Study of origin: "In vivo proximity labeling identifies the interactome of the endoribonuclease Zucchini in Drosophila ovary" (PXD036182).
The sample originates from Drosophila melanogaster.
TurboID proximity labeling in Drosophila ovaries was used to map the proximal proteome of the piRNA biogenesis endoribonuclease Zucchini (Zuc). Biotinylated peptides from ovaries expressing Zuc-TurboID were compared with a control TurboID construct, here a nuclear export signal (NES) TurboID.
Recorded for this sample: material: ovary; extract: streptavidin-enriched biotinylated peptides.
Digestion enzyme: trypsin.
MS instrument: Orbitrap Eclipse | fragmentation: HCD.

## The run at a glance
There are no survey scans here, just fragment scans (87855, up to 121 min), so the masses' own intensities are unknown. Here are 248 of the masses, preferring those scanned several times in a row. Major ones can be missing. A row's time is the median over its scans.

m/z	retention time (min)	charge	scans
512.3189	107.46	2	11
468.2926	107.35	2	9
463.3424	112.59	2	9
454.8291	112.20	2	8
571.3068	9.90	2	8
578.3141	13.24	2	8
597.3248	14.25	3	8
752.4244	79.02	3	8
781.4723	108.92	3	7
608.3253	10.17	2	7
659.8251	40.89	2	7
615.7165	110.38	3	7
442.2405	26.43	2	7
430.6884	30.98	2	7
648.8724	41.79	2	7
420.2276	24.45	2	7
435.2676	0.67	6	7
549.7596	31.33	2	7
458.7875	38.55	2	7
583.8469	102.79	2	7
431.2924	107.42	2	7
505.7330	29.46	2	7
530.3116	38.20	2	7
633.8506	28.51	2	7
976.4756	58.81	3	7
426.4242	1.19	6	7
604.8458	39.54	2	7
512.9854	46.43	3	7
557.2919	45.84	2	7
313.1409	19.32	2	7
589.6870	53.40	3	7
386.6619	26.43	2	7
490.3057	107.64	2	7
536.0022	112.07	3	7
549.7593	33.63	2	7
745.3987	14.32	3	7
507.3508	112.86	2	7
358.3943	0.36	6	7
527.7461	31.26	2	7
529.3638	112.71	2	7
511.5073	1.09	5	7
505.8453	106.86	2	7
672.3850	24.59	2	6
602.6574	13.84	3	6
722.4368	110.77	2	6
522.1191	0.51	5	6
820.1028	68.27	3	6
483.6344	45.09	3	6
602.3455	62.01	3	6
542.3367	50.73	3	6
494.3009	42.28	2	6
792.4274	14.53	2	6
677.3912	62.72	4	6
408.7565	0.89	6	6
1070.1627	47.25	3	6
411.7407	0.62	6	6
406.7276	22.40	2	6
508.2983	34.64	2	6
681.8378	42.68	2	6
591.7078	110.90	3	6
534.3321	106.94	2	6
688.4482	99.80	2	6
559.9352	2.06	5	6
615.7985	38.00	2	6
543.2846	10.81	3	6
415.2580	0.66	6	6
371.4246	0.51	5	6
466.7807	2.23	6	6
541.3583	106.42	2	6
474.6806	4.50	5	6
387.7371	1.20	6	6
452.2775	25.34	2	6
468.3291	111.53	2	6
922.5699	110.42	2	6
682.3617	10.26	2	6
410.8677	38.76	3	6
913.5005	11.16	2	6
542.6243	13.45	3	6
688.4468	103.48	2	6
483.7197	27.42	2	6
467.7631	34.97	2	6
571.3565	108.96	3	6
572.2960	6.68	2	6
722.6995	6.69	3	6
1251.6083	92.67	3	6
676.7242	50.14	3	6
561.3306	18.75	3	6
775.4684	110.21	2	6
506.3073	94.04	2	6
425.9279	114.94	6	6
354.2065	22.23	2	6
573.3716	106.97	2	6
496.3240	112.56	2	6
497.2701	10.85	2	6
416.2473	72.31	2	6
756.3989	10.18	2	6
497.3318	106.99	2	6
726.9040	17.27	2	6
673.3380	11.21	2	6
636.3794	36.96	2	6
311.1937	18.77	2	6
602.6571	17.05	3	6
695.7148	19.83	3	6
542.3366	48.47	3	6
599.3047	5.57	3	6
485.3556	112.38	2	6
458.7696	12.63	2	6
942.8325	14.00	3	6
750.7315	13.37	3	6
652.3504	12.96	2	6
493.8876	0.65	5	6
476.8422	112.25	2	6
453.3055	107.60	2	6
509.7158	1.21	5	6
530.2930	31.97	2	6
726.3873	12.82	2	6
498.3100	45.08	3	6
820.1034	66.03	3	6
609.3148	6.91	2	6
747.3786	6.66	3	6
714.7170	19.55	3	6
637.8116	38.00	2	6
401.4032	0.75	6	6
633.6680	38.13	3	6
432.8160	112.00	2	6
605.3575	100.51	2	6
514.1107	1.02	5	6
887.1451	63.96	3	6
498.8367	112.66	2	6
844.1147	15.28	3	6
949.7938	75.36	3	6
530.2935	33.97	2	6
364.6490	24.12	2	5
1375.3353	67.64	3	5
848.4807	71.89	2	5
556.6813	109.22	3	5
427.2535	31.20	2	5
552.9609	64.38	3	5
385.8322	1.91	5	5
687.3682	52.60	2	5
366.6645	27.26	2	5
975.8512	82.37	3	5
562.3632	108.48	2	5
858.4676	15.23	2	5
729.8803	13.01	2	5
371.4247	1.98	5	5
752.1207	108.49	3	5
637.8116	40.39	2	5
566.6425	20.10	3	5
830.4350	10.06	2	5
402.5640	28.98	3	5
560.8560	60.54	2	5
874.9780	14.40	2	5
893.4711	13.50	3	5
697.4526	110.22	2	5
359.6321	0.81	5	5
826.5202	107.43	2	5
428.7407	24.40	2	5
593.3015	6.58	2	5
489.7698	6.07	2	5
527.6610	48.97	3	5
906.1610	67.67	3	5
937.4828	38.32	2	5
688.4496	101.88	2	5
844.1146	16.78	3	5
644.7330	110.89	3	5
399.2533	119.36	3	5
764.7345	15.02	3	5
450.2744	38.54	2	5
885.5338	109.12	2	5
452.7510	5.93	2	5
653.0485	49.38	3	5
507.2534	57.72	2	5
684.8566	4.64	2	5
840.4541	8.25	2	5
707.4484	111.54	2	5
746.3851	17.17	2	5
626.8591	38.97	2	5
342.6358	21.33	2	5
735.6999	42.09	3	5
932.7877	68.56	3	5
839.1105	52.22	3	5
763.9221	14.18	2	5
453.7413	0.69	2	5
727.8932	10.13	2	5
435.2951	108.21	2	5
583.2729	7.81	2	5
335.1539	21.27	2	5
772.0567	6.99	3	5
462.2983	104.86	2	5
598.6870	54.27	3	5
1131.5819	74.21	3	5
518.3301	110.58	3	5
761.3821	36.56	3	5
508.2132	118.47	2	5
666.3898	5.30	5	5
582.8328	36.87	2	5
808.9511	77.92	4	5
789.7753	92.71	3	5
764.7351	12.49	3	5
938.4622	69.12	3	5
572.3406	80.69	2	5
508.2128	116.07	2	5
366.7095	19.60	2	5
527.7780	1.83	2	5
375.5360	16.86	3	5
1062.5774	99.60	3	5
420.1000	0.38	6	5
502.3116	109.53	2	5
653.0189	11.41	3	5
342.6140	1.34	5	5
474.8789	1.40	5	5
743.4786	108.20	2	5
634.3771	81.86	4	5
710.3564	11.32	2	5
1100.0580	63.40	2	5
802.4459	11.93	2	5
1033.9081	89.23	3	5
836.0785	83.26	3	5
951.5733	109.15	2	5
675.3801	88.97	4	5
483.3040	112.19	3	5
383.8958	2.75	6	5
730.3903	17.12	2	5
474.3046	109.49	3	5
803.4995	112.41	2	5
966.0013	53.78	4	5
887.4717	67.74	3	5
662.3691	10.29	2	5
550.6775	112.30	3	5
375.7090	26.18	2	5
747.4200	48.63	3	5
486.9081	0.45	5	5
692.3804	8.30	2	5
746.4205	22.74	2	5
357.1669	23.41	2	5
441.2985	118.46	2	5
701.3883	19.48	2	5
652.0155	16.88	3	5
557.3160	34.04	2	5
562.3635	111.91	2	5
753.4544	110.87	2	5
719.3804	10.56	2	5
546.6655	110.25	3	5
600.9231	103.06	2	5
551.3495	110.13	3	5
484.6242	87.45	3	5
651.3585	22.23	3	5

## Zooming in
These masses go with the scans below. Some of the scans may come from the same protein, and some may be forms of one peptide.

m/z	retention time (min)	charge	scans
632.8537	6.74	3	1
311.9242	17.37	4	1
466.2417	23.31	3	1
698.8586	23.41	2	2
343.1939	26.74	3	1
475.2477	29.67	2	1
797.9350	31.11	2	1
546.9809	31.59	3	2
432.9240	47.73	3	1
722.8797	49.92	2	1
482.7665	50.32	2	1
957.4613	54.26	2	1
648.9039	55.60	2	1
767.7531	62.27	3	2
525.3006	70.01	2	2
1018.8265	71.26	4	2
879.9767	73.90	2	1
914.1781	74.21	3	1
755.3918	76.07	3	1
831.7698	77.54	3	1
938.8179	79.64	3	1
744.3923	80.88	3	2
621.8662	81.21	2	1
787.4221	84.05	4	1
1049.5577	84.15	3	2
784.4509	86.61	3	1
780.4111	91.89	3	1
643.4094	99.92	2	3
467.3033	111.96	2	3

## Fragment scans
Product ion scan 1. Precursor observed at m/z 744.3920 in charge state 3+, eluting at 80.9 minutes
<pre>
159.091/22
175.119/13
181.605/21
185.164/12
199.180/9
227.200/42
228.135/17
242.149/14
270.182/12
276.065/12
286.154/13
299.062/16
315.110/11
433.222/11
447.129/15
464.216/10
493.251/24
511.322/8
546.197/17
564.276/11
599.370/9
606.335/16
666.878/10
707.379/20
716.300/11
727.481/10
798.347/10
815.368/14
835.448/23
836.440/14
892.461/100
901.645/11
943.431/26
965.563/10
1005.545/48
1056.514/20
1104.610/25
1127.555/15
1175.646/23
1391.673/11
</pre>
Marked peaks: y1 +R (175.12), y4 +FGN (493.25), y5 +I (606.34), y6 +T (707.38), y7 +Q (835.45), y8 +G (892.46), y9 +L (1005.55), y10 +V (1104.61), y11 +A (1175.65), b2 +DC[+57.0215] (276.07), b4 +GN (447.13), b5 +V (546.20), b7 +GL (716.30), b8 +V (815.37), b9 +Q (943.43), b10 +I (1056.51), b11 +A (1127.56), b8-NH3 (798.35), internal VQ (228.14), internal QI (242.15), internal VGL (270.18)
Peptide call: DC[+57.0215]GNVGLVQIAVLGQTIFGNR
Assignment confidence: 0.99
Source protein: Dual E2 ubiquitin-conjugating enzyme/E3 ubiquitin-protein ligase BIRC6 (Bruce, A0A0B4KG50)

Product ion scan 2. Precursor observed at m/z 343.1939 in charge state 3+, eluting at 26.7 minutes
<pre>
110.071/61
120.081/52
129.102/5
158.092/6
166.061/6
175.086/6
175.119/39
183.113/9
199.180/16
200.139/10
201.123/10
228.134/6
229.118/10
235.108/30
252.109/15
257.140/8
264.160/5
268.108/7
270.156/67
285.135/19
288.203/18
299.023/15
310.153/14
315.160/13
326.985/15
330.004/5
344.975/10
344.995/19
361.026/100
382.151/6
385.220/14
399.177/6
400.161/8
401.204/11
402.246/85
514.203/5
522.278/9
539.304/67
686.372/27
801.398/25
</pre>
Marked peaks: y1 +R (175.12), y2 +I (288.20), y3 +N (402.25), y4 +H (539.30), y4^2 (270.16), y5 +F (686.37), y6 +D (801.40), y6^2 (401.20), y1-NH3 (158.09), y3-NH3 (385.22), y4-NH3 (522.28), a2 (199.18), internal NI-CO (200.14), internal LD-CO (201.12), internal NI (228.13), internal LD (229.12), internal HN (252.11), internal FH-CO (257.14), internal FH (285.14), internal FHN (399.18), internal DFH (400.16), internal DFHN (514.20), Imm-H (110.07), Imm-F (120.08)
Peptide call: LLDFHNIR
Assignment confidence: 0.99
Source protein: Small ribosomal subunit protein eS17 (RpS17, P17704)

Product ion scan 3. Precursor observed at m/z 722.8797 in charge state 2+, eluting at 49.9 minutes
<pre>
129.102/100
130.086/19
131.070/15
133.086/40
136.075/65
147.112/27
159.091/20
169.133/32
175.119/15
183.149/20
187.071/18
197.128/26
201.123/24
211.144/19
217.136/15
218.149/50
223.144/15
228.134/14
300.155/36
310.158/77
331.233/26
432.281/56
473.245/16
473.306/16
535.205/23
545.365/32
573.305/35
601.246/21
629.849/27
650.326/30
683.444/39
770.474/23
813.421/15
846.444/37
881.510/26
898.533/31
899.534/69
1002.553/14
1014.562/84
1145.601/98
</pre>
Marked peaks: y1 +K (147.11), y2 +A (218.15), y3 +I (331.23), y4 +T (432.28), y5 +L (545.37), y6 +K[+226.0776] (899.53), y7 +D (1014.56), y8 +M (1145.60), y8^2 (573.31), y9^2 +I (629.85), b2 +AD (187.07), b3 +I (300.16), y1-H2O (129.10), y1-NH3 (130.09), y2-NH3 (201.12), internal MDK[+226.0776] (601.25)
Peptide call: ADIMDK[+226.0776]LTIAK
Assignment confidence: 0.90
Source protein: Dual E2 ubiquitin-conjugating enzyme/E3 ubiquitin-protein ligase BIRC6 (Bruce, A0A0B4KG50)

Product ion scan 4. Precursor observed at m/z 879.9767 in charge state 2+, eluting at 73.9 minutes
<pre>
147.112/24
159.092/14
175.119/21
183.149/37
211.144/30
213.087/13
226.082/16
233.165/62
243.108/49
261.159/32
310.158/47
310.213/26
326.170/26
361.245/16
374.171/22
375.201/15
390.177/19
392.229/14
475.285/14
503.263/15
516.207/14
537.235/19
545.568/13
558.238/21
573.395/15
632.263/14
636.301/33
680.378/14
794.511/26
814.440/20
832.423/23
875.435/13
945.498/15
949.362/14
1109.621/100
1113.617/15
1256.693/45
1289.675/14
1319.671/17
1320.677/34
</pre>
Marked peaks: y1 +K (147.11), y3 +TI (361.25), y5 +VI (573.40), y9 (1109.62), y10 +F (1256.69), b2 +FI (261.16), b3 +N (375.20), b4 +Q (503.26), a2 (233.17), internal PFE (374.17), internal NQF (390.18), internal PFEY (537.24), internal PFEYV (636.30)
Peptide call: FINQFPFEYVITIK
Assignment confidence: 0.99
Source protein: LD38689p (TTLL12, Q7JVG6)

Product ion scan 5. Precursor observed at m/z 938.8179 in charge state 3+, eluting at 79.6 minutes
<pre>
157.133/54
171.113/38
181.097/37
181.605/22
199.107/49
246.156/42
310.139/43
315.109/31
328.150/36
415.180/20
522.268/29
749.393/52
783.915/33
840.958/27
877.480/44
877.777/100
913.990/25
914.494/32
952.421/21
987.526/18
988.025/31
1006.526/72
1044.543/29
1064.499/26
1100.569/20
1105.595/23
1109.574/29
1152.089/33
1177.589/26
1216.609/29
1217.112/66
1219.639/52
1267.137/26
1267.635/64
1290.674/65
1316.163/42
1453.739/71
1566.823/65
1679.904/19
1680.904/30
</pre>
Marked peaks: y2 +AR (246.16), y4 +FE (522.27), y6 +NI (749.39), y7 +K (877.48), y8 +E (1006.53), y9 +V (1105.60), y10 +N (1219.64), y11 +A (1290.67), y12 +Y (1453.74), y13 +L (1566.82), y13^2 (783.92), y14 +I (1679.90), y15^2 +F (913.99), y16^2 +F (987.53), y17^2 +N (1044.54), y19^2 +SQ (1152.09), y20^2 +E (1216.61), y21^2 +T (1267.14), a2 (157.13), internal PT-CO (171.11), internal PT-H2O (181.10), internal PT (199.11), internal PTE-H2O (310.14), internal PTE (328.15), internal PTES (415.18), y15^2 isotope (914.49), y16^2 isotope (988.03), y20^2 isotope (1217.11), y21^2 isotope (1267.64), y14 isotope (1680.90)
Peptide call: ALPTESQNFFILYANVEKNIFEAR
Assignment confidence: 0.99
Source protein: Ubiquitin-like modifier-activating enzyme ATG7 (Atg7, Q7JY94)

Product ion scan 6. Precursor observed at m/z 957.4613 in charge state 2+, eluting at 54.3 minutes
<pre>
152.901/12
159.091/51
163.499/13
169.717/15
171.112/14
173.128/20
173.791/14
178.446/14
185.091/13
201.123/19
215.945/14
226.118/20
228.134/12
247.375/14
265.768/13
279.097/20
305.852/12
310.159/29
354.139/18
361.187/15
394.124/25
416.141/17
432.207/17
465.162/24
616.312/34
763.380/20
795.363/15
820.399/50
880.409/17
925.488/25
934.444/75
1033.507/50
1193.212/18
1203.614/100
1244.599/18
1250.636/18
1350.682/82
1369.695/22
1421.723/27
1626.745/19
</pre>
Marked peaks: y3 +K[+226.0776]DK (616.31), y4 +F (763.38), y5 +G (820.40), y6 +N (934.44), y7 +V (1033.51), y9 +GL (1203.61), y10 +F (1350.68), y11 +A (1421.72), internal GL (171.11), internal DY (279.10), internal DYD (394.12), internal DYDA (465.16)
Peptide call: VDYDAFGLVNGFK[+226.0776]DK
Assignment confidence: 0.60
Alternatives: VDYDAFGLVNGFKDK[+226.0776] (prob. 0.30)
Too few site-determining ions to place the modification firmly.
Source protein: Dual E2 ubiquitin-conjugating enzyme/E3 ubiquitin-protein ligase BIRC6 (Bruce, A0A0B4KG50)

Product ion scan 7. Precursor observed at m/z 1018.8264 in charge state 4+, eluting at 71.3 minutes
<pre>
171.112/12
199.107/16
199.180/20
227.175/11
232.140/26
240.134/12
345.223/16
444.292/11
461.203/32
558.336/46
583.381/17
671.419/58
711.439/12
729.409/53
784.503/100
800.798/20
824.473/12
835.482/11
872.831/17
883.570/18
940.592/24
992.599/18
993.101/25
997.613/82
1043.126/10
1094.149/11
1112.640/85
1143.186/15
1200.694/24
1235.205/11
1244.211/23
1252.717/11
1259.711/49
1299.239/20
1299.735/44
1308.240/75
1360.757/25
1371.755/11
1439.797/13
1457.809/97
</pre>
Marked peaks: y2 +GR (232.14), y3 +L (345.22), y4 +V (444.29), y5 +N (558.34), y6 +I (671.42), y7 +L (784.50), y8 +V (883.57), y9 +G (940.59), y10 +G (997.61), y11 +D (1112.64), y12 +F (1259.71), y13 +T (1360.76), y14 +P (1457.81), y14^2 (729.41), b2 +IL (227.18), b5 +EKV (583.38), b6 +Q (711.44), b17^2 (992.60), b18^2 +T (1043.13), b20^2 +TV (1143.19), b21^2 +D (1200.69), b21^3 (800.80), b22^2 +S (1244.21), b23^2 +Q (1308.24), y14-H2O (1439.80), b22-H2O^2 (1235.21), b23-H2O^2 (1299.24), b23-NH3^2 (1299.74), a2 (199.18), internal LG (171.11), internal PT (199.11), internal PTFD (461.20), b17^2 isotope (993.10)
Peptide call: ILEKVQSLSFQKITRVITTVDSQPTFDGGVLINVLGR
Assignment confidence: 0.99
Source protein: NTF2-related export protein (Ntf-2, Q9VRD6)

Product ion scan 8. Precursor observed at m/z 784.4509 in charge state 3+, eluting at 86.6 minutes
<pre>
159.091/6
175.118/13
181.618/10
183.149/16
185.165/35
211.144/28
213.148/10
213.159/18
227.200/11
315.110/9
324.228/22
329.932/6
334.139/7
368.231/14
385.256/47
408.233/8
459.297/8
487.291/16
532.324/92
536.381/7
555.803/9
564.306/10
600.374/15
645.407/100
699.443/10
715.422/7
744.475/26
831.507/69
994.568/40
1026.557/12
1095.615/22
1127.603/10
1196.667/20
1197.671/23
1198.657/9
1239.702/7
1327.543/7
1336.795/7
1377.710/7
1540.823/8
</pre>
Marked peaks: y1 +R (175.12), y3 +PI (385.26), y4 +F (532.32), y5 +L (645.41), y6 +V (744.48), y7 +S (831.51), y8 +Y (994.57), y9 +T (1095.62), y10 +T (1196.67), b2 +LV (213.16), b5 +PLL (536.38), b6 +Y (699.44), y3-NH3 (368.23), b11-NH3 (1239.70), a2 (185.17), internal PL-CO (183.15), internal PL (211.14), internal PLL (324.23), internal PLLY (487.29), internal PLLYL (600.37), y10 isotope (1197.67)
Peptide call: LVPLLYLNTQTTYSVLFPIR
Assignment confidence: 0.99
Source protein: LD38689p (TTLL12, Q7JVG6)

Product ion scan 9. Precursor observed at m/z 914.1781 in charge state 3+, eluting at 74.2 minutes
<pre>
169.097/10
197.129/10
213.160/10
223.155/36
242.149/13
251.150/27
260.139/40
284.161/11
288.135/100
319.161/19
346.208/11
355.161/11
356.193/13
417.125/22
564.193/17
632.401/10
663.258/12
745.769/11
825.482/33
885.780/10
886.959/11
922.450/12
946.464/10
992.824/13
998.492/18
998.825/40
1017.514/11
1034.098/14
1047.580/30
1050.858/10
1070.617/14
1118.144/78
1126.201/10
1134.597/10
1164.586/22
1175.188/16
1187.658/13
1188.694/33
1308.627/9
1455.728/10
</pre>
Marked peaks: -
Peptide call: unidentified

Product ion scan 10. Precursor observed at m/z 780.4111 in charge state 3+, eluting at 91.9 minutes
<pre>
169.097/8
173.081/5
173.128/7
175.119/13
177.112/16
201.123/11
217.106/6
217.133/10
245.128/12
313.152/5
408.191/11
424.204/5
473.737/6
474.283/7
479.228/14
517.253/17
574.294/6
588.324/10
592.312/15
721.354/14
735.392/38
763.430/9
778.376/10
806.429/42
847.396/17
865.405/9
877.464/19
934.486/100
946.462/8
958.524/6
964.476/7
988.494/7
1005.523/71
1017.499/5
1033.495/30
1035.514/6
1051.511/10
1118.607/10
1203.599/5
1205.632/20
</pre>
Marked peaks: y1 +R (175.12), y3 +WL (474.28), y4 +N (588.32), y5 +F (735.39), y6 +A (806.43), y7 +A (877.46), y8 +G (934.49), y9 +A (1005.52), y10 +I (1118.61), y11 +S (1205.63), b10 (1035.51), y9-NH3 (988.49), b10-H2O (1017.50), b12-H2O (1203.60), internal SI-CO (173.13), internal SI (201.12), internal PF-CO (217.13), internal PF (245.13), internal PFY (408.19), internal PFYA (479.23), internal PFYAL (592.31), internal PFYALE (721.35)
Peptide call: AVPFYALEGSVSIAGAAFNWLR
Assignment confidence: 0.98
Source protein: glycerol kinase (Gk1, Q9W0U0)

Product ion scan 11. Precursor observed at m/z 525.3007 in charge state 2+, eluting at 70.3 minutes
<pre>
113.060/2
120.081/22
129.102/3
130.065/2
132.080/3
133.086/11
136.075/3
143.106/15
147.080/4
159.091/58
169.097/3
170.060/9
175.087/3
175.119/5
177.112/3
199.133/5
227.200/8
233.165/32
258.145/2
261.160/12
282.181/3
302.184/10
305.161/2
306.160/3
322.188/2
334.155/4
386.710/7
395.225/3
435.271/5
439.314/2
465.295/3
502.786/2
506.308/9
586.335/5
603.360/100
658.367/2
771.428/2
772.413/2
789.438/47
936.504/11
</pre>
Marked peaks: y1 +R (175.12), y2 +F (322.19), y3 +L (435.27), y4 +A (506.31), y5 +P (603.36), y5^2 (302.18), y6 +W (789.44), y6^2 (395.23), y7 +F (936.50), b2 +IF (261.16), y2-NH3 (305.16), y5-NH3 (586.34), y6-NH3 (772.41), y6-NH3^2 (386.71), a2 (233.17), internal PA (169.10), internal PAL (282.18), internal FW-CO (306.16), internal FW (334.16), Imm-F (120.08), Imm-W (159.09)
Peptide call: IFWPALFR
Assignment confidence: 0.99
Source protein: LD38689p (TTLL12, Q7JVG6)

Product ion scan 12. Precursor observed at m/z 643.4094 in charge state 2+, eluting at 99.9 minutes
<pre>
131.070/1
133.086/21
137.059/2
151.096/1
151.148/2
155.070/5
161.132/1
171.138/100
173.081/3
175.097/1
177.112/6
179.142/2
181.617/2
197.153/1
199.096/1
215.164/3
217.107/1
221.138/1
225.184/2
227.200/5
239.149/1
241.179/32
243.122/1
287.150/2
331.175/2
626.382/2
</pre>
Marked peaks: -
Peptide call: no reliable match

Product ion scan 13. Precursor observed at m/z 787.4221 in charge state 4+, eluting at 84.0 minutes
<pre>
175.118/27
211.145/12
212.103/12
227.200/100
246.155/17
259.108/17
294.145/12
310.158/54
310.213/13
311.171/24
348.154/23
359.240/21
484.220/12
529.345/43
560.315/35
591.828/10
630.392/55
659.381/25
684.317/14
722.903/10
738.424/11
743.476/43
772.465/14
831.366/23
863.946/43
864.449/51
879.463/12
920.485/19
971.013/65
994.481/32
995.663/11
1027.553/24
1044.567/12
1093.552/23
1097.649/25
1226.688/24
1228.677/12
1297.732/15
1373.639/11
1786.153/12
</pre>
Marked peaks: y1 +R (175.12), y5 (560.32), y6 +V (659.38), y7 +L (772.47), y14^2 (863.95), y15^2 +L (920.49), y16^2 +T (971.01), y17^2 +I (1027.55), b2 +NP (212.10), b3 +V (311.17), b9 (879.46), b10 +D (994.48), b11 +V (1093.55), b3-NH3 (294.15), y14^2 isotope (864.45)
Peptide call: NPVPGTVVDDVITLPERYDFFLVSQAVR
Assignment confidence: 0.90
Source protein: Protein aubergine (aub, O76922)

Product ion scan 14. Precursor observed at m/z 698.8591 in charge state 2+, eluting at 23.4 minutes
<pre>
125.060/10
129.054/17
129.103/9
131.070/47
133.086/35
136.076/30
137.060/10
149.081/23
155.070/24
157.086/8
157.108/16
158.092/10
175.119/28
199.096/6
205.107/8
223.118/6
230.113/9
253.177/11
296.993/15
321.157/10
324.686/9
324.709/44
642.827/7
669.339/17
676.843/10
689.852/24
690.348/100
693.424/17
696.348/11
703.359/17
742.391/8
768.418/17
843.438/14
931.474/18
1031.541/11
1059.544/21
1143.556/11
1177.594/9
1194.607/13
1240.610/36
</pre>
Marked peaks: y1 +R (175.12), y5 (742.39), y6 +T (843.44), y8 +NW (1143.56), y9 +P (1240.61), b6 (768.42), b7 +Y (931.47), b8 +Q (1059.54), y1-H2O (157.11), y1-NH3 (158.09), y2-NH3 (321.16), a8 (1031.54), precursor-H2O^2 (689.85), precursor-NH3^2 (690.35), Imm-Y (136.08)
Peptide call: RPNWTIYQYR
Assignment confidence: 0.99
Source protein: Protein aubergine (aub, O76922)

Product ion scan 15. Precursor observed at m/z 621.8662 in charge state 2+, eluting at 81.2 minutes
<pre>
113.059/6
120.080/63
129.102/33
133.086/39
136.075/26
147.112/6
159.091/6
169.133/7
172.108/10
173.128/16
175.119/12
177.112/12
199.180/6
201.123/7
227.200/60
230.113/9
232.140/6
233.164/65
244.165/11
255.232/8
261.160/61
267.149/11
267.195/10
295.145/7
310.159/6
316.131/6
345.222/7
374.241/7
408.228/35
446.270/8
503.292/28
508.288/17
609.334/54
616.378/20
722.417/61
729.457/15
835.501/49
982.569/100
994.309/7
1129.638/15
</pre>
Marked peaks: y1 +R (175.12), y2 +G (232.14), y3 +L (345.22), y4 +Y (508.29), y5 +T (609.33), y6 +L (722.42), y7 +L (835.50), y8 +F (982.57), y9 +F (1129.64), b2 +IF (261.16), b3 +F (408.23), a2 (233.16), internal FF-CO (267.15), internal FF (295.15), internal FLL (374.24), Imm-F (120.08), Imm-Y (136.08)
Peptide call: IFFLLTYLGR
Assignment confidence: 0.99
Source protein: Dual E2 ubiquitin-conjugating enzyme/E3 ubiquitin-protein ligase BIRC6 (Bruce, A0A0B4KG50)

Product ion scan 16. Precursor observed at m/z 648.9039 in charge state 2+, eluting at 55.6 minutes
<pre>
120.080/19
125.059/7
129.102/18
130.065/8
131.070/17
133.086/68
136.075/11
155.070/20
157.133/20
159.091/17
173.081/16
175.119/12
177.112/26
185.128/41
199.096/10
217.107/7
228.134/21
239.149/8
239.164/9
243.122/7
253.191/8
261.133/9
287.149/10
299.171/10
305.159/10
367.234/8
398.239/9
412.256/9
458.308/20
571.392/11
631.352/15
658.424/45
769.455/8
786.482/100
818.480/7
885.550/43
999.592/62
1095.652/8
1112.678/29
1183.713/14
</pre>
Marked peaks: y1 +R (175.12), y4 +GLL (458.31), y5 +L (571.39), y6 +S (658.42), y7 +Q (786.48), y8 +V (885.55), y9 +N (999.59), y10 +L (1112.68), y11 +A (1183.71), b2 +IA (185.13), b4 +LN (412.26), y7-NH3 (769.46), y10-NH3 (1095.65), a2 (157.13), internal LN (228.13), internal ALN (299.17), internal ALNV (398.24)
Peptide call: IALNVQSLGLLR
Assignment confidence: 0.99
Source protein: LD35289p (Dmel\CG8003, Q9VTB0)

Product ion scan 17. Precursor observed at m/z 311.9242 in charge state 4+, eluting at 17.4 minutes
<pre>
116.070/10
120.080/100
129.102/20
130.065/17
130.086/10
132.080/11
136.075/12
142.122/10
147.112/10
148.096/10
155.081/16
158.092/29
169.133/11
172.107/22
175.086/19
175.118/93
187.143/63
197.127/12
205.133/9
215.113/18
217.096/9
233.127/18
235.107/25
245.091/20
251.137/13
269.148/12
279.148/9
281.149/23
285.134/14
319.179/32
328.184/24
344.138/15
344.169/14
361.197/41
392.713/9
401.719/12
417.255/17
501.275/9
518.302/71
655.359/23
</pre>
Marked peaks: y1 +R (175.12), y3 +NK (417.26), y4 +T (518.30), y5 +H (655.36), y5^2 (328.18), y6^2 +F (401.72), y1-NH3 (158.09), y4-NH3 (501.28), y5-H2O^2 (319.18), y6-H2O^2 (392.71), b2-H2O (197.13), a2 (187.14), internal FH (285.13), Imm-F (120.08)
Peptide call: LTLDFHTNKR
Assignment confidence: 0.99
Source protein: Small ribosomal subunit protein eS17 (RpS17, P17704)

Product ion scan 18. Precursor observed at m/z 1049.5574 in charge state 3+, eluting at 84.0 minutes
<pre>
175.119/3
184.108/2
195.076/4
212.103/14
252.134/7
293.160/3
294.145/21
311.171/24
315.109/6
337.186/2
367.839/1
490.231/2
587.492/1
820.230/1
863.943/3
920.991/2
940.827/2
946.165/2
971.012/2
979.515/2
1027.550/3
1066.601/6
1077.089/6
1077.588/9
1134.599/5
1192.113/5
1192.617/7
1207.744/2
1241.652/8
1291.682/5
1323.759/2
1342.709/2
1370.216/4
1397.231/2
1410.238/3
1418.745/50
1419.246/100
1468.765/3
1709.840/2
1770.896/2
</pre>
The same neutral mass as scan 13, at another charge and at about the same time. Shared peaks include that scan's b2, b3, y1, y14^2, y16^2 and y17^2.
Marked peaks: y1 +R (175.12), y9 (1066.60), y14^2 (863.94), y16^2 +TL (971.01), y17^2 +I (1027.55), y18^2 +V (1077.09), y19^2 +D (1134.60), y20^2 +D (1192.11), y21^2 +V (1241.65), y24^2 +GTV (1370.22), y25^2 +P (1418.75), y25^3 (946.17), b2 +NP (212.10), b3 +V (311.17), y25-NH3^2 (1410.24), b2-NH3 (195.08), b3-H2O (293.16), b3-NH3 (294.15), a2 (184.11), y18^2 isotope (1077.59), y20^2 isotope (1192.62), y25^2 isotope (1419.25)
Peptide call: NPVPGTVVDDVITLPERYDFFLVSQAVR
Assignment confidence: 0.90
Source protein: Protein aubergine (aub, O76922)

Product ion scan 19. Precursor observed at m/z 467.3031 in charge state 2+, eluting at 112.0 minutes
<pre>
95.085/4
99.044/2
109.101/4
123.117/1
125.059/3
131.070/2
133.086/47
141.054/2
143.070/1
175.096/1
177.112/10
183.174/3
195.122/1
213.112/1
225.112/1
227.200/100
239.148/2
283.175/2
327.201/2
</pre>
Marked peaks: -
Peptide call: unknown

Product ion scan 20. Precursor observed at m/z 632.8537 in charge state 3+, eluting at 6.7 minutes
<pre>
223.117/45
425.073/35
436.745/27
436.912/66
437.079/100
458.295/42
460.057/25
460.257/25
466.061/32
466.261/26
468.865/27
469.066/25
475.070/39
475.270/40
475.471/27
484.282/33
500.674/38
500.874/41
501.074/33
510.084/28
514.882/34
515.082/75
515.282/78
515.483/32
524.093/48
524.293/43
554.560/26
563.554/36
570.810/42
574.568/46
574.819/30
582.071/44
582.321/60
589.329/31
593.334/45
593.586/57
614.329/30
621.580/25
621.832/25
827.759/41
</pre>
Marked peaks: -
Peptide call: no peptide assigned

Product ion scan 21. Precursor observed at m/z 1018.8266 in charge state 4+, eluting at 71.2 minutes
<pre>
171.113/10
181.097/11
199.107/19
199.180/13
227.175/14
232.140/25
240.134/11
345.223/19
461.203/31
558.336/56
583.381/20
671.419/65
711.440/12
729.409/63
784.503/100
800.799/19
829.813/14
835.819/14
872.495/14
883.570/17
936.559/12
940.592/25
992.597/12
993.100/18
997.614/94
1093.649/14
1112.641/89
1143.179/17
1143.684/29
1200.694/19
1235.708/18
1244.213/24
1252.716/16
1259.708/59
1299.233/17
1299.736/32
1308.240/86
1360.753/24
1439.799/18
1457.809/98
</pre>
The same precursor as scan 7 and at about the same time. Shared peaks include scan 7's y8, y9, y10, y11, y12, y13, y14 and y14^2.
Marked peaks: y2 +GR (232.14), y3 +L (345.22), y5 +NV (558.34), y6 +I (671.42), y7 +L (784.50), y8 +V (883.57), y9 +G (940.59), y10 +G (997.61), y11 +D (1112.64), y12 +F (1259.71), y13 +T (1360.75), y14 +P (1457.81), y14^2 (729.41), b2 +IL (227.18), b5 +EKV (583.38), b6 +Q (711.44), b17^2 (992.60), b19^2 +TT (1093.65), b20^2 +V (1143.18), b21^2 +D (1200.69), b21^3 (800.80), b22^2 +S (1244.21), b22^3 (829.81), b23^2 +Q (1308.24), b23^3 (872.50), y14-H2O (1439.80), b22-NH3^2 (1235.71), b23-H2O^2 (1299.23), b23-NH3^2 (1299.74), a2 (199.18), internal LG (171.11), internal PT-H2O (181.10), internal PT (199.11), internal PTFD (461.20), b17^2 isotope (993.10), b20^2 isotope (1143.68)
Peptide call: ILEKVQSLSFQKITRVITTVDSQPTFDGGVLINVLGR
Assignment confidence: 0.99
Source protein: NTF2-related export protein (Ntf-2, Q9VRD6)

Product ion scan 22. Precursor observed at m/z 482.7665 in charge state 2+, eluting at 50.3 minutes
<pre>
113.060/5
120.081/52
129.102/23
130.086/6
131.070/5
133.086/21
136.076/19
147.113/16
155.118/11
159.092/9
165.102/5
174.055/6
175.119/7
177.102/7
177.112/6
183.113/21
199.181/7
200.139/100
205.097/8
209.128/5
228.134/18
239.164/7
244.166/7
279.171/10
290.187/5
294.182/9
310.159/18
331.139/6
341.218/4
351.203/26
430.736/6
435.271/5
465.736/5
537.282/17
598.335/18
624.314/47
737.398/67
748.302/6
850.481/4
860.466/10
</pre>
Marked peaks: y1 +K (147.11), y2 +F (294.18), y3 +G (351.20), y4 +W (537.28), y5 +S (624.31), y6 +L (737.40), y7 +L (850.48), b2 +NL (228.13), b3 +L (341.22), y1-H2O (129.10), y1-NH3 (130.09), a2 (200.14), internal GF-CO (177.10), internal GF (205.10), internal SWG (331.14), Imm-F (120.08), Imm-W (159.09)
Peptide call: NLLSWGFK
Assignment confidence: 0.99
Source protein: Ubiquitin-like modifier-activating enzyme ATG7 (Atg7, Q7JY94)

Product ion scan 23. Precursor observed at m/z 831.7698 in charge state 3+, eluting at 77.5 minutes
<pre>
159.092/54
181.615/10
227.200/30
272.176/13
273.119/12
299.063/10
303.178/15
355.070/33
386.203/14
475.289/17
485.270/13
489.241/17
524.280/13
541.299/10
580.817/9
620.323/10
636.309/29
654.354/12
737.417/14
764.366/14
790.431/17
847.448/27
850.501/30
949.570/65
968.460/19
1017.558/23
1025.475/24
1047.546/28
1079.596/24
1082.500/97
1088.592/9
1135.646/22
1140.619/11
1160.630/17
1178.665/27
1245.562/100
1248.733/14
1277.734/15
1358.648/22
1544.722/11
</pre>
Marked peaks: y3 +AGR (303.18), y5 +GE (489.24), y6 +F (636.31), y7 +Q (764.37), y9 +GF (968.46), y10 +G (1025.48), y11 +G (1082.50), y12 +Y (1245.56), y13 +I (1358.65), y14 +W (1544.72), b5 (541.30), b7 +PV (737.42), b8 +I (850.50), b9 +V (949.57), b9^2 (475.29), b10 +W (1135.65), b11 +I (1248.73), Imm-W (159.09)
Peptide call: SDKPLPVIVWIYGGGFQFGEAGR
Assignment confidence: 0.99
Source protein: carboxylesterase (alpha-Est1, Q9VIC3)

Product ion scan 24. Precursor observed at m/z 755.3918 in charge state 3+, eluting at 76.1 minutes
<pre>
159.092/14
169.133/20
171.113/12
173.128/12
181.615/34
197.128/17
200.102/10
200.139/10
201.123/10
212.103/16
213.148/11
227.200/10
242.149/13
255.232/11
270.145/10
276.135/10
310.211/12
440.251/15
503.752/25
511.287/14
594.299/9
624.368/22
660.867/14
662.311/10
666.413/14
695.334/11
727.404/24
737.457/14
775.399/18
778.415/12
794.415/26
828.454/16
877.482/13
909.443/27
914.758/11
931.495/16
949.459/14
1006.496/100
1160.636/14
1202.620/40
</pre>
Marked peaks: y5 (594.30), y7 +SI (794.42), y8 +D (909.44), y9 +P (1006.50), y9^2 (503.75), y11 +PV (1202.62), b6 (662.31), b7 +L (775.40), b9 +SS (949.46), b3-H2O (270.15), internal PV-CO (169.13), internal IG (171.11), internal SL-CO (173.13), internal PV (197.13), internal SL (201.12), internal PN (212.10), internal LPV (310.21), Imm-W (159.09)
Peptide call: SSLPNYLSSLPVPDSIGGWFK
Assignment confidence: 0.90
Source protein: CDGSH iron-sulfur domain protein (Cisd, Q9VAM6)

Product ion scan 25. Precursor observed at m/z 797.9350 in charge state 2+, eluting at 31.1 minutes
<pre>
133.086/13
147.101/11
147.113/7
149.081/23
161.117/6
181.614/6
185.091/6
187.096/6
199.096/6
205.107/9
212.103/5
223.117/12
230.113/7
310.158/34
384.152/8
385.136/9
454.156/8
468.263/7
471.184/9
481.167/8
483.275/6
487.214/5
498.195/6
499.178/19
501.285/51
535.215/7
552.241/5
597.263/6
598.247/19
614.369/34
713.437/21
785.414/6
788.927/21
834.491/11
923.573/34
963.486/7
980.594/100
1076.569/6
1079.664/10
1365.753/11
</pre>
Marked peaks: y1 +K (147.11), y2 +K[+226.0776] (501.29), y3 +I (614.37), y4 +V (713.44), y6 +PI (923.57), y7 +G (980.59), y8 +V (1079.66), y11 +GDN (1365.75), b2 +QT (230.11), y2-H2O (483.28), b2-H2O (212.10), b4-H2O (384.15), b4-NH3 (385.14), b5-H2O (498.20), b5-NH3 (499.18), b6-H2O (597.26), b6-NH3 (598.25), b10-H2O (963.49), b11-H2O (1076.57), precursor-H2O^2 (788.93), internal IK[+226.0776] (468.26)
Peptide call: QTGDNVGPIVIK[+226.0776]K
Assignment confidence: 0.90
Source protein: CDGSH iron-sulfur domain protein (Cisd, Q9VAM6)

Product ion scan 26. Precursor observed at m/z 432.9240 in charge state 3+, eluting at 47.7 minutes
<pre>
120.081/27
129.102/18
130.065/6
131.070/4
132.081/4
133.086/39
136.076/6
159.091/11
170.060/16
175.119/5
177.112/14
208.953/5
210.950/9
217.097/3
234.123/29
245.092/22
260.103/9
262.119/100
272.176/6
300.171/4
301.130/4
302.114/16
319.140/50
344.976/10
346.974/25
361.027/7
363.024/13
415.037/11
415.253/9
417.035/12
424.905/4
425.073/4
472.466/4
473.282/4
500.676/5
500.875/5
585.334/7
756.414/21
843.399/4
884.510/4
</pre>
Marked peaks: y1 +R (175.12), y4 +NLA (473.28), y6 +PW (756.41), y7 +K (884.51), b2 +WI (300.17), a2 (272.18), Imm-W (159.09)
Peptide call: WIIKPWNLAR
Assignment confidence: 0.85
Alternatives: other (prob. 0.15)
Source protein: LD38689p (TTLL12, Q7JVG6)

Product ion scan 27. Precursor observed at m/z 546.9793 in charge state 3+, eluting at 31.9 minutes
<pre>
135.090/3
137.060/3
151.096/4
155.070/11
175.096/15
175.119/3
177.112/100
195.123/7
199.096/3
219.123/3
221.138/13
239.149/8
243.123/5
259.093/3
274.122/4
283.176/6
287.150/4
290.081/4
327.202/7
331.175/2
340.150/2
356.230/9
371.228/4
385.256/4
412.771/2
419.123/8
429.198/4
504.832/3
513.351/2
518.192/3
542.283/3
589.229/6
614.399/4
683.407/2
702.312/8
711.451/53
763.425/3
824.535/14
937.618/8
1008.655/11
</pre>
Marked peaks: y1 +R (175.12), y3 +PL (385.26), y4 +K (513.35), y5 +T (614.40), y6 +P (711.45), y6^2 (356.23), y7 +I (824.54), y7^2 (412.77), y8 +I (937.62), y9 +A (1008.66), y9^2 (504.83), y12^2 +EEV (683.41), y13^2 +C[+57.0215] (763.43), b2 +IC[+57.0215] (274.12), b6 (702.31), internal PTK (327.20), internal C[+57.0215]EE (419.12), internal EEVA (429.20), internal C[+57.0215]EEV (518.19)
Peptide call: IC[+57.0215]EEVAIIPTKPLR
Assignment confidence: 0.99
Source protein: Small ribosomal subunit protein eS17 (RpS17, P17704)

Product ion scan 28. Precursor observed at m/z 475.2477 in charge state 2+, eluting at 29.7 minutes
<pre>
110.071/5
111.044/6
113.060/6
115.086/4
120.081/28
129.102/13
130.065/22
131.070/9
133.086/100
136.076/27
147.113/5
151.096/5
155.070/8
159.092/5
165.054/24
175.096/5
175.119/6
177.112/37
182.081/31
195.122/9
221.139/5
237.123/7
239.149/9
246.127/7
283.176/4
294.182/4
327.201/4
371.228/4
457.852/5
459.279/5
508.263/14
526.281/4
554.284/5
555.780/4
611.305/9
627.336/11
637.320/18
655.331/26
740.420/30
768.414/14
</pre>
Marked peaks: y1 +Y (182.08), b4 (554.28), b5 +T (655.33), b6 +I (768.41), b5-H2O (637.32), a5 (627.34), a6 (740.42), Imm-Y (136.08), Imm-W (159.09)
Peptide call: RPNWTIY
Assignment confidence: 0.90
Source protein: Protein aubergine (aub, O76922)

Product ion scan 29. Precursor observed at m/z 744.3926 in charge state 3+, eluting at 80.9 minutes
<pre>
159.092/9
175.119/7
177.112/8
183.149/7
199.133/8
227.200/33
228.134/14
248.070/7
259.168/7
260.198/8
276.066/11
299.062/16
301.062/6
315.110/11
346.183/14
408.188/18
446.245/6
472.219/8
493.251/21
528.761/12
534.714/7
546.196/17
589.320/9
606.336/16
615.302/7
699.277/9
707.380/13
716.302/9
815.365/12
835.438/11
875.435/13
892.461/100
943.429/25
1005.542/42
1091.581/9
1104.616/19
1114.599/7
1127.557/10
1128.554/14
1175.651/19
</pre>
The same precursor as scan 1 and at about the same time. The peaks in common include that scan's y4, y5, y6, y7, y8, y9, y10 and y11.
Marked peaks: y1 +R (175.12), y3 +GN (346.18), y4 +F (493.25), y5 +I (606.34), y6 +T (707.38), y7 +Q (835.44), y8 +G (892.46), y9 +L (1005.54), y10 +V (1104.62), y11 +A (1175.65), b2 +DC[+57.0215] (276.07), b5 +GNV (546.20), b7 +GL (716.30), b8 +V (815.37), b9 +Q (943.43), b11 +IA (1127.56), y8-NH3 (875.44), b7-NH3 (699.28), a2 (248.07), internal VQ (228.13)
Peptide call: DC[+57.0215]GNVGLVQIAVLGQTIFGNR
Assignment confidence: 0.99
Source protein: Dual E2 ubiquitin-conjugating enzyme/E3 ubiquitin-protein ligase BIRC6 (Bruce, A0A0B4KG50)

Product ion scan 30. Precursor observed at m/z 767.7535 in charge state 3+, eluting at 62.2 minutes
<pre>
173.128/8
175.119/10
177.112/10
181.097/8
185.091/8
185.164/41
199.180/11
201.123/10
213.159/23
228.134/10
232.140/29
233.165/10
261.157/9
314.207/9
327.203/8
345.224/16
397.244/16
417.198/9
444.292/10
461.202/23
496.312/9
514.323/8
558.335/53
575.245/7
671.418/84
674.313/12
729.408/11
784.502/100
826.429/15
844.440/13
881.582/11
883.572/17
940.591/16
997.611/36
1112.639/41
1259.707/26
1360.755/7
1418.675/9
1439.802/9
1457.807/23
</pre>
Compared with scan 7, the neutral mass is about 1771.04 Da lighter. Shared peaks include that scan's y8, y9, y10, y11, y12, y13, y14 and y14^2.
Marked peaks: y1 +R (175.12), y2 +G (232.14), y3 +L (345.22), y4 +V (444.29), y5 +N (558.34), y6 +I (671.42), y7 +L (784.50), y8 +V (883.57), y9 +G (940.59), y10 +G (997.61), y11 +D (1112.64), y12 +F (1259.71), y13 +T (1360.76), y14 +P (1457.81), y14^2 (729.41), b2 +VI (213.16), b3 +T (314.21), b5 +TV (514.32), b8 +DSQ (844.44), b14 (1418.68), y14-H2O (1439.80), b4-H2O (397.24), b5-H2O (496.31), b8-H2O (826.43), a2 (185.16), internal TV-CO (173.13), internal TV (201.12), internal IN (228.13), internal INV (327.20), internal TTVD (417.20), internal PTFD (461.20), internal PTFDGG (575.25)
Peptide call: VITTVDSQPTFDGGVLINVLGR
Assignment confidence: 0.99
Source protein: NTF2-related export protein (Ntf-2, Q9VRD6)

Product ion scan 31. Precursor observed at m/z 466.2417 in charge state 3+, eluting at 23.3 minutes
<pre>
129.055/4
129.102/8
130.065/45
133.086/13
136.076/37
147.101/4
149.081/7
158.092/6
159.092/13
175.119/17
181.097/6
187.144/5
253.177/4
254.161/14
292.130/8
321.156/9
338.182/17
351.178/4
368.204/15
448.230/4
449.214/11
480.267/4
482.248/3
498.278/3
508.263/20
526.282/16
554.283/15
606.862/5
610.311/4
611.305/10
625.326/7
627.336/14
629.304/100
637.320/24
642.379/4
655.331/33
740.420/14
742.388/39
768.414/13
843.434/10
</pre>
The same neutral mass as scan 14, in a different charge state and at about the same time. Recurring here: scan 14's b6, y1, y5 and y6.
Marked peaks: y1 +R (175.12), y2 +Y (338.18), y4 +YQ (629.30), y5 +I (742.39), y6 +T (843.43), b2 +RP (254.16), b3 +N (368.20), b4 +W (554.28), b5 +T (655.33), b6 +I (768.41), y1-NH3 (158.09), y2-NH3 (321.16), y3-H2O (448.23), y3-NH3 (449.21), b3-NH3 (351.18), b5-H2O (637.32), a5 (627.34), a6 (740.42), internal YQ (292.13), Imm-Y (136.08), Imm-W (159.09)
Peptide call: RPNWTIYQYR
Assignment confidence: 0.99
Source protein: Protein aubergine (aub, O76922)

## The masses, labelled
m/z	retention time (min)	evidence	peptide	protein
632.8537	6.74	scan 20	no label	-
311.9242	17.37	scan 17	LTLDFHTNKR	RpS17
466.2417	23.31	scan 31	RPNWTIYQYR	aub
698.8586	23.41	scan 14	RPNWTIYQYR	aub
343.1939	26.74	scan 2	LLDFHNIR	RpS17
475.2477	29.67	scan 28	RPNWTIY	aub
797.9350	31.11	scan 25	QTGDNVGPIVIK[+226.0776]K	Cisd
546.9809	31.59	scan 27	IC[+57.0215]EEVAIIPTKPLR	RpS17
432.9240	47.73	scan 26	WIIKPWNLAR	TTLL12
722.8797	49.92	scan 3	ADIMDK[+226.0776]LTIAK	Bruce
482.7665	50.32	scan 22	NLLSWGFK	Atg7
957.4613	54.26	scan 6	VDYDAFGLVNGFK[+226.0776]DK (site uncertain)	Bruce
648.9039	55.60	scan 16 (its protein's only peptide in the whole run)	IALNVQSLGLLR	LD35289p (Q9VTB0) (rests on one peptide)
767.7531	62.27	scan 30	VITTVDSQPTFDGGVLINVLGR	Ntf-2
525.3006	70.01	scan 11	IFWPALFR	TTLL12
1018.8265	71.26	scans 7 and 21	ILEKVQSLSFQKITRVITTVDSQPTFDGGVLINVLGR	Ntf-2
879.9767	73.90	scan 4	FINQFPFEYVITIK	TTLL12
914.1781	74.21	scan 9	no label	-
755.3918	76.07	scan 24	SSLPNYLSSLPVPDSIGGWFK	Cisd
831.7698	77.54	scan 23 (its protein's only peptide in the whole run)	SDKPLPVIVWIYGGGFQFGEAGR	alpha-Est1 (rests on one peptide)
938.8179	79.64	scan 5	ALPTESQNFFILYANVEKNIFEAR	Atg7
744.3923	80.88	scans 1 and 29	DC[+57.0215]GNVGLVQIAVLGQTIFGNR	Bruce
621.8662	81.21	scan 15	IFFLLTYLGR	Bruce
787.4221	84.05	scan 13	NPVPGTVVDDVITLPERYDFFLVSQAVR	aub
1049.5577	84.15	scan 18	NPVPGTVVDDVITLPERYDFFLVSQAVR	aub
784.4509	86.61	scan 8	LVPLLYLNTQTTYSVLFPIR	TTLL12
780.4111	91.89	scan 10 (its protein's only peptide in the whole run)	AVPFYALEGSVSIAGAAFNWLR	Gk1 (rests on one peptide)
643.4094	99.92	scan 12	no label	-
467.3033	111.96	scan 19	no label	-

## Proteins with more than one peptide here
- Scans 1, 3, 6, 15 and 29: 4 peptides of Dual E2 ubiquitin-conjugating enzyme/E3 ubiquitin-protein ligase BIRC6 (Bruce, A0A0B4KG50). These scans cover residues 1690-1704, 1725-1735, 2182-2191 and 3337-3357 of its 4976 residues.
- Scans 2, 17 and 27: 3 peptides of Small ribosomal subunit protein eS17 (RpS17, P17704). These scans cover residues 24-47 and 108-115 of its 131 residues.
- Scans 4, 8, 11 and 26: 4 peptides of LD38689p (TTLL12, Q7JVG6). These scans cover residues 26-33, 182-201, 327-340 and 396-405 of its 626 residues.
- Scans 5 and 22: 2 peptides of Ubiquitin-like modifier-activating enzyme ATG7 (Atg7, Q7JY94). These scans cover residues 176-199 and 357-364 of its 684 residues.
- Scans 7, 21 and 30: 2 peptides of NTF2-related export protein (Ntf-2, Q9VRD6). These scans cover residues 55-91 of its 130 residues.
- Scans 13, 14, 18, 28 and 31: 3 peptides of Protein aubergine (aub, O76922). These scans cover residues 123-132 and 763-790 of its 866 residues.
- Scans 24 and 25: 2 peptides of CDGSH iron-sulfur domain protein (Cisd, Q9VAM6). These scans cover residues 10-30 and 121-133 of its 133 residues.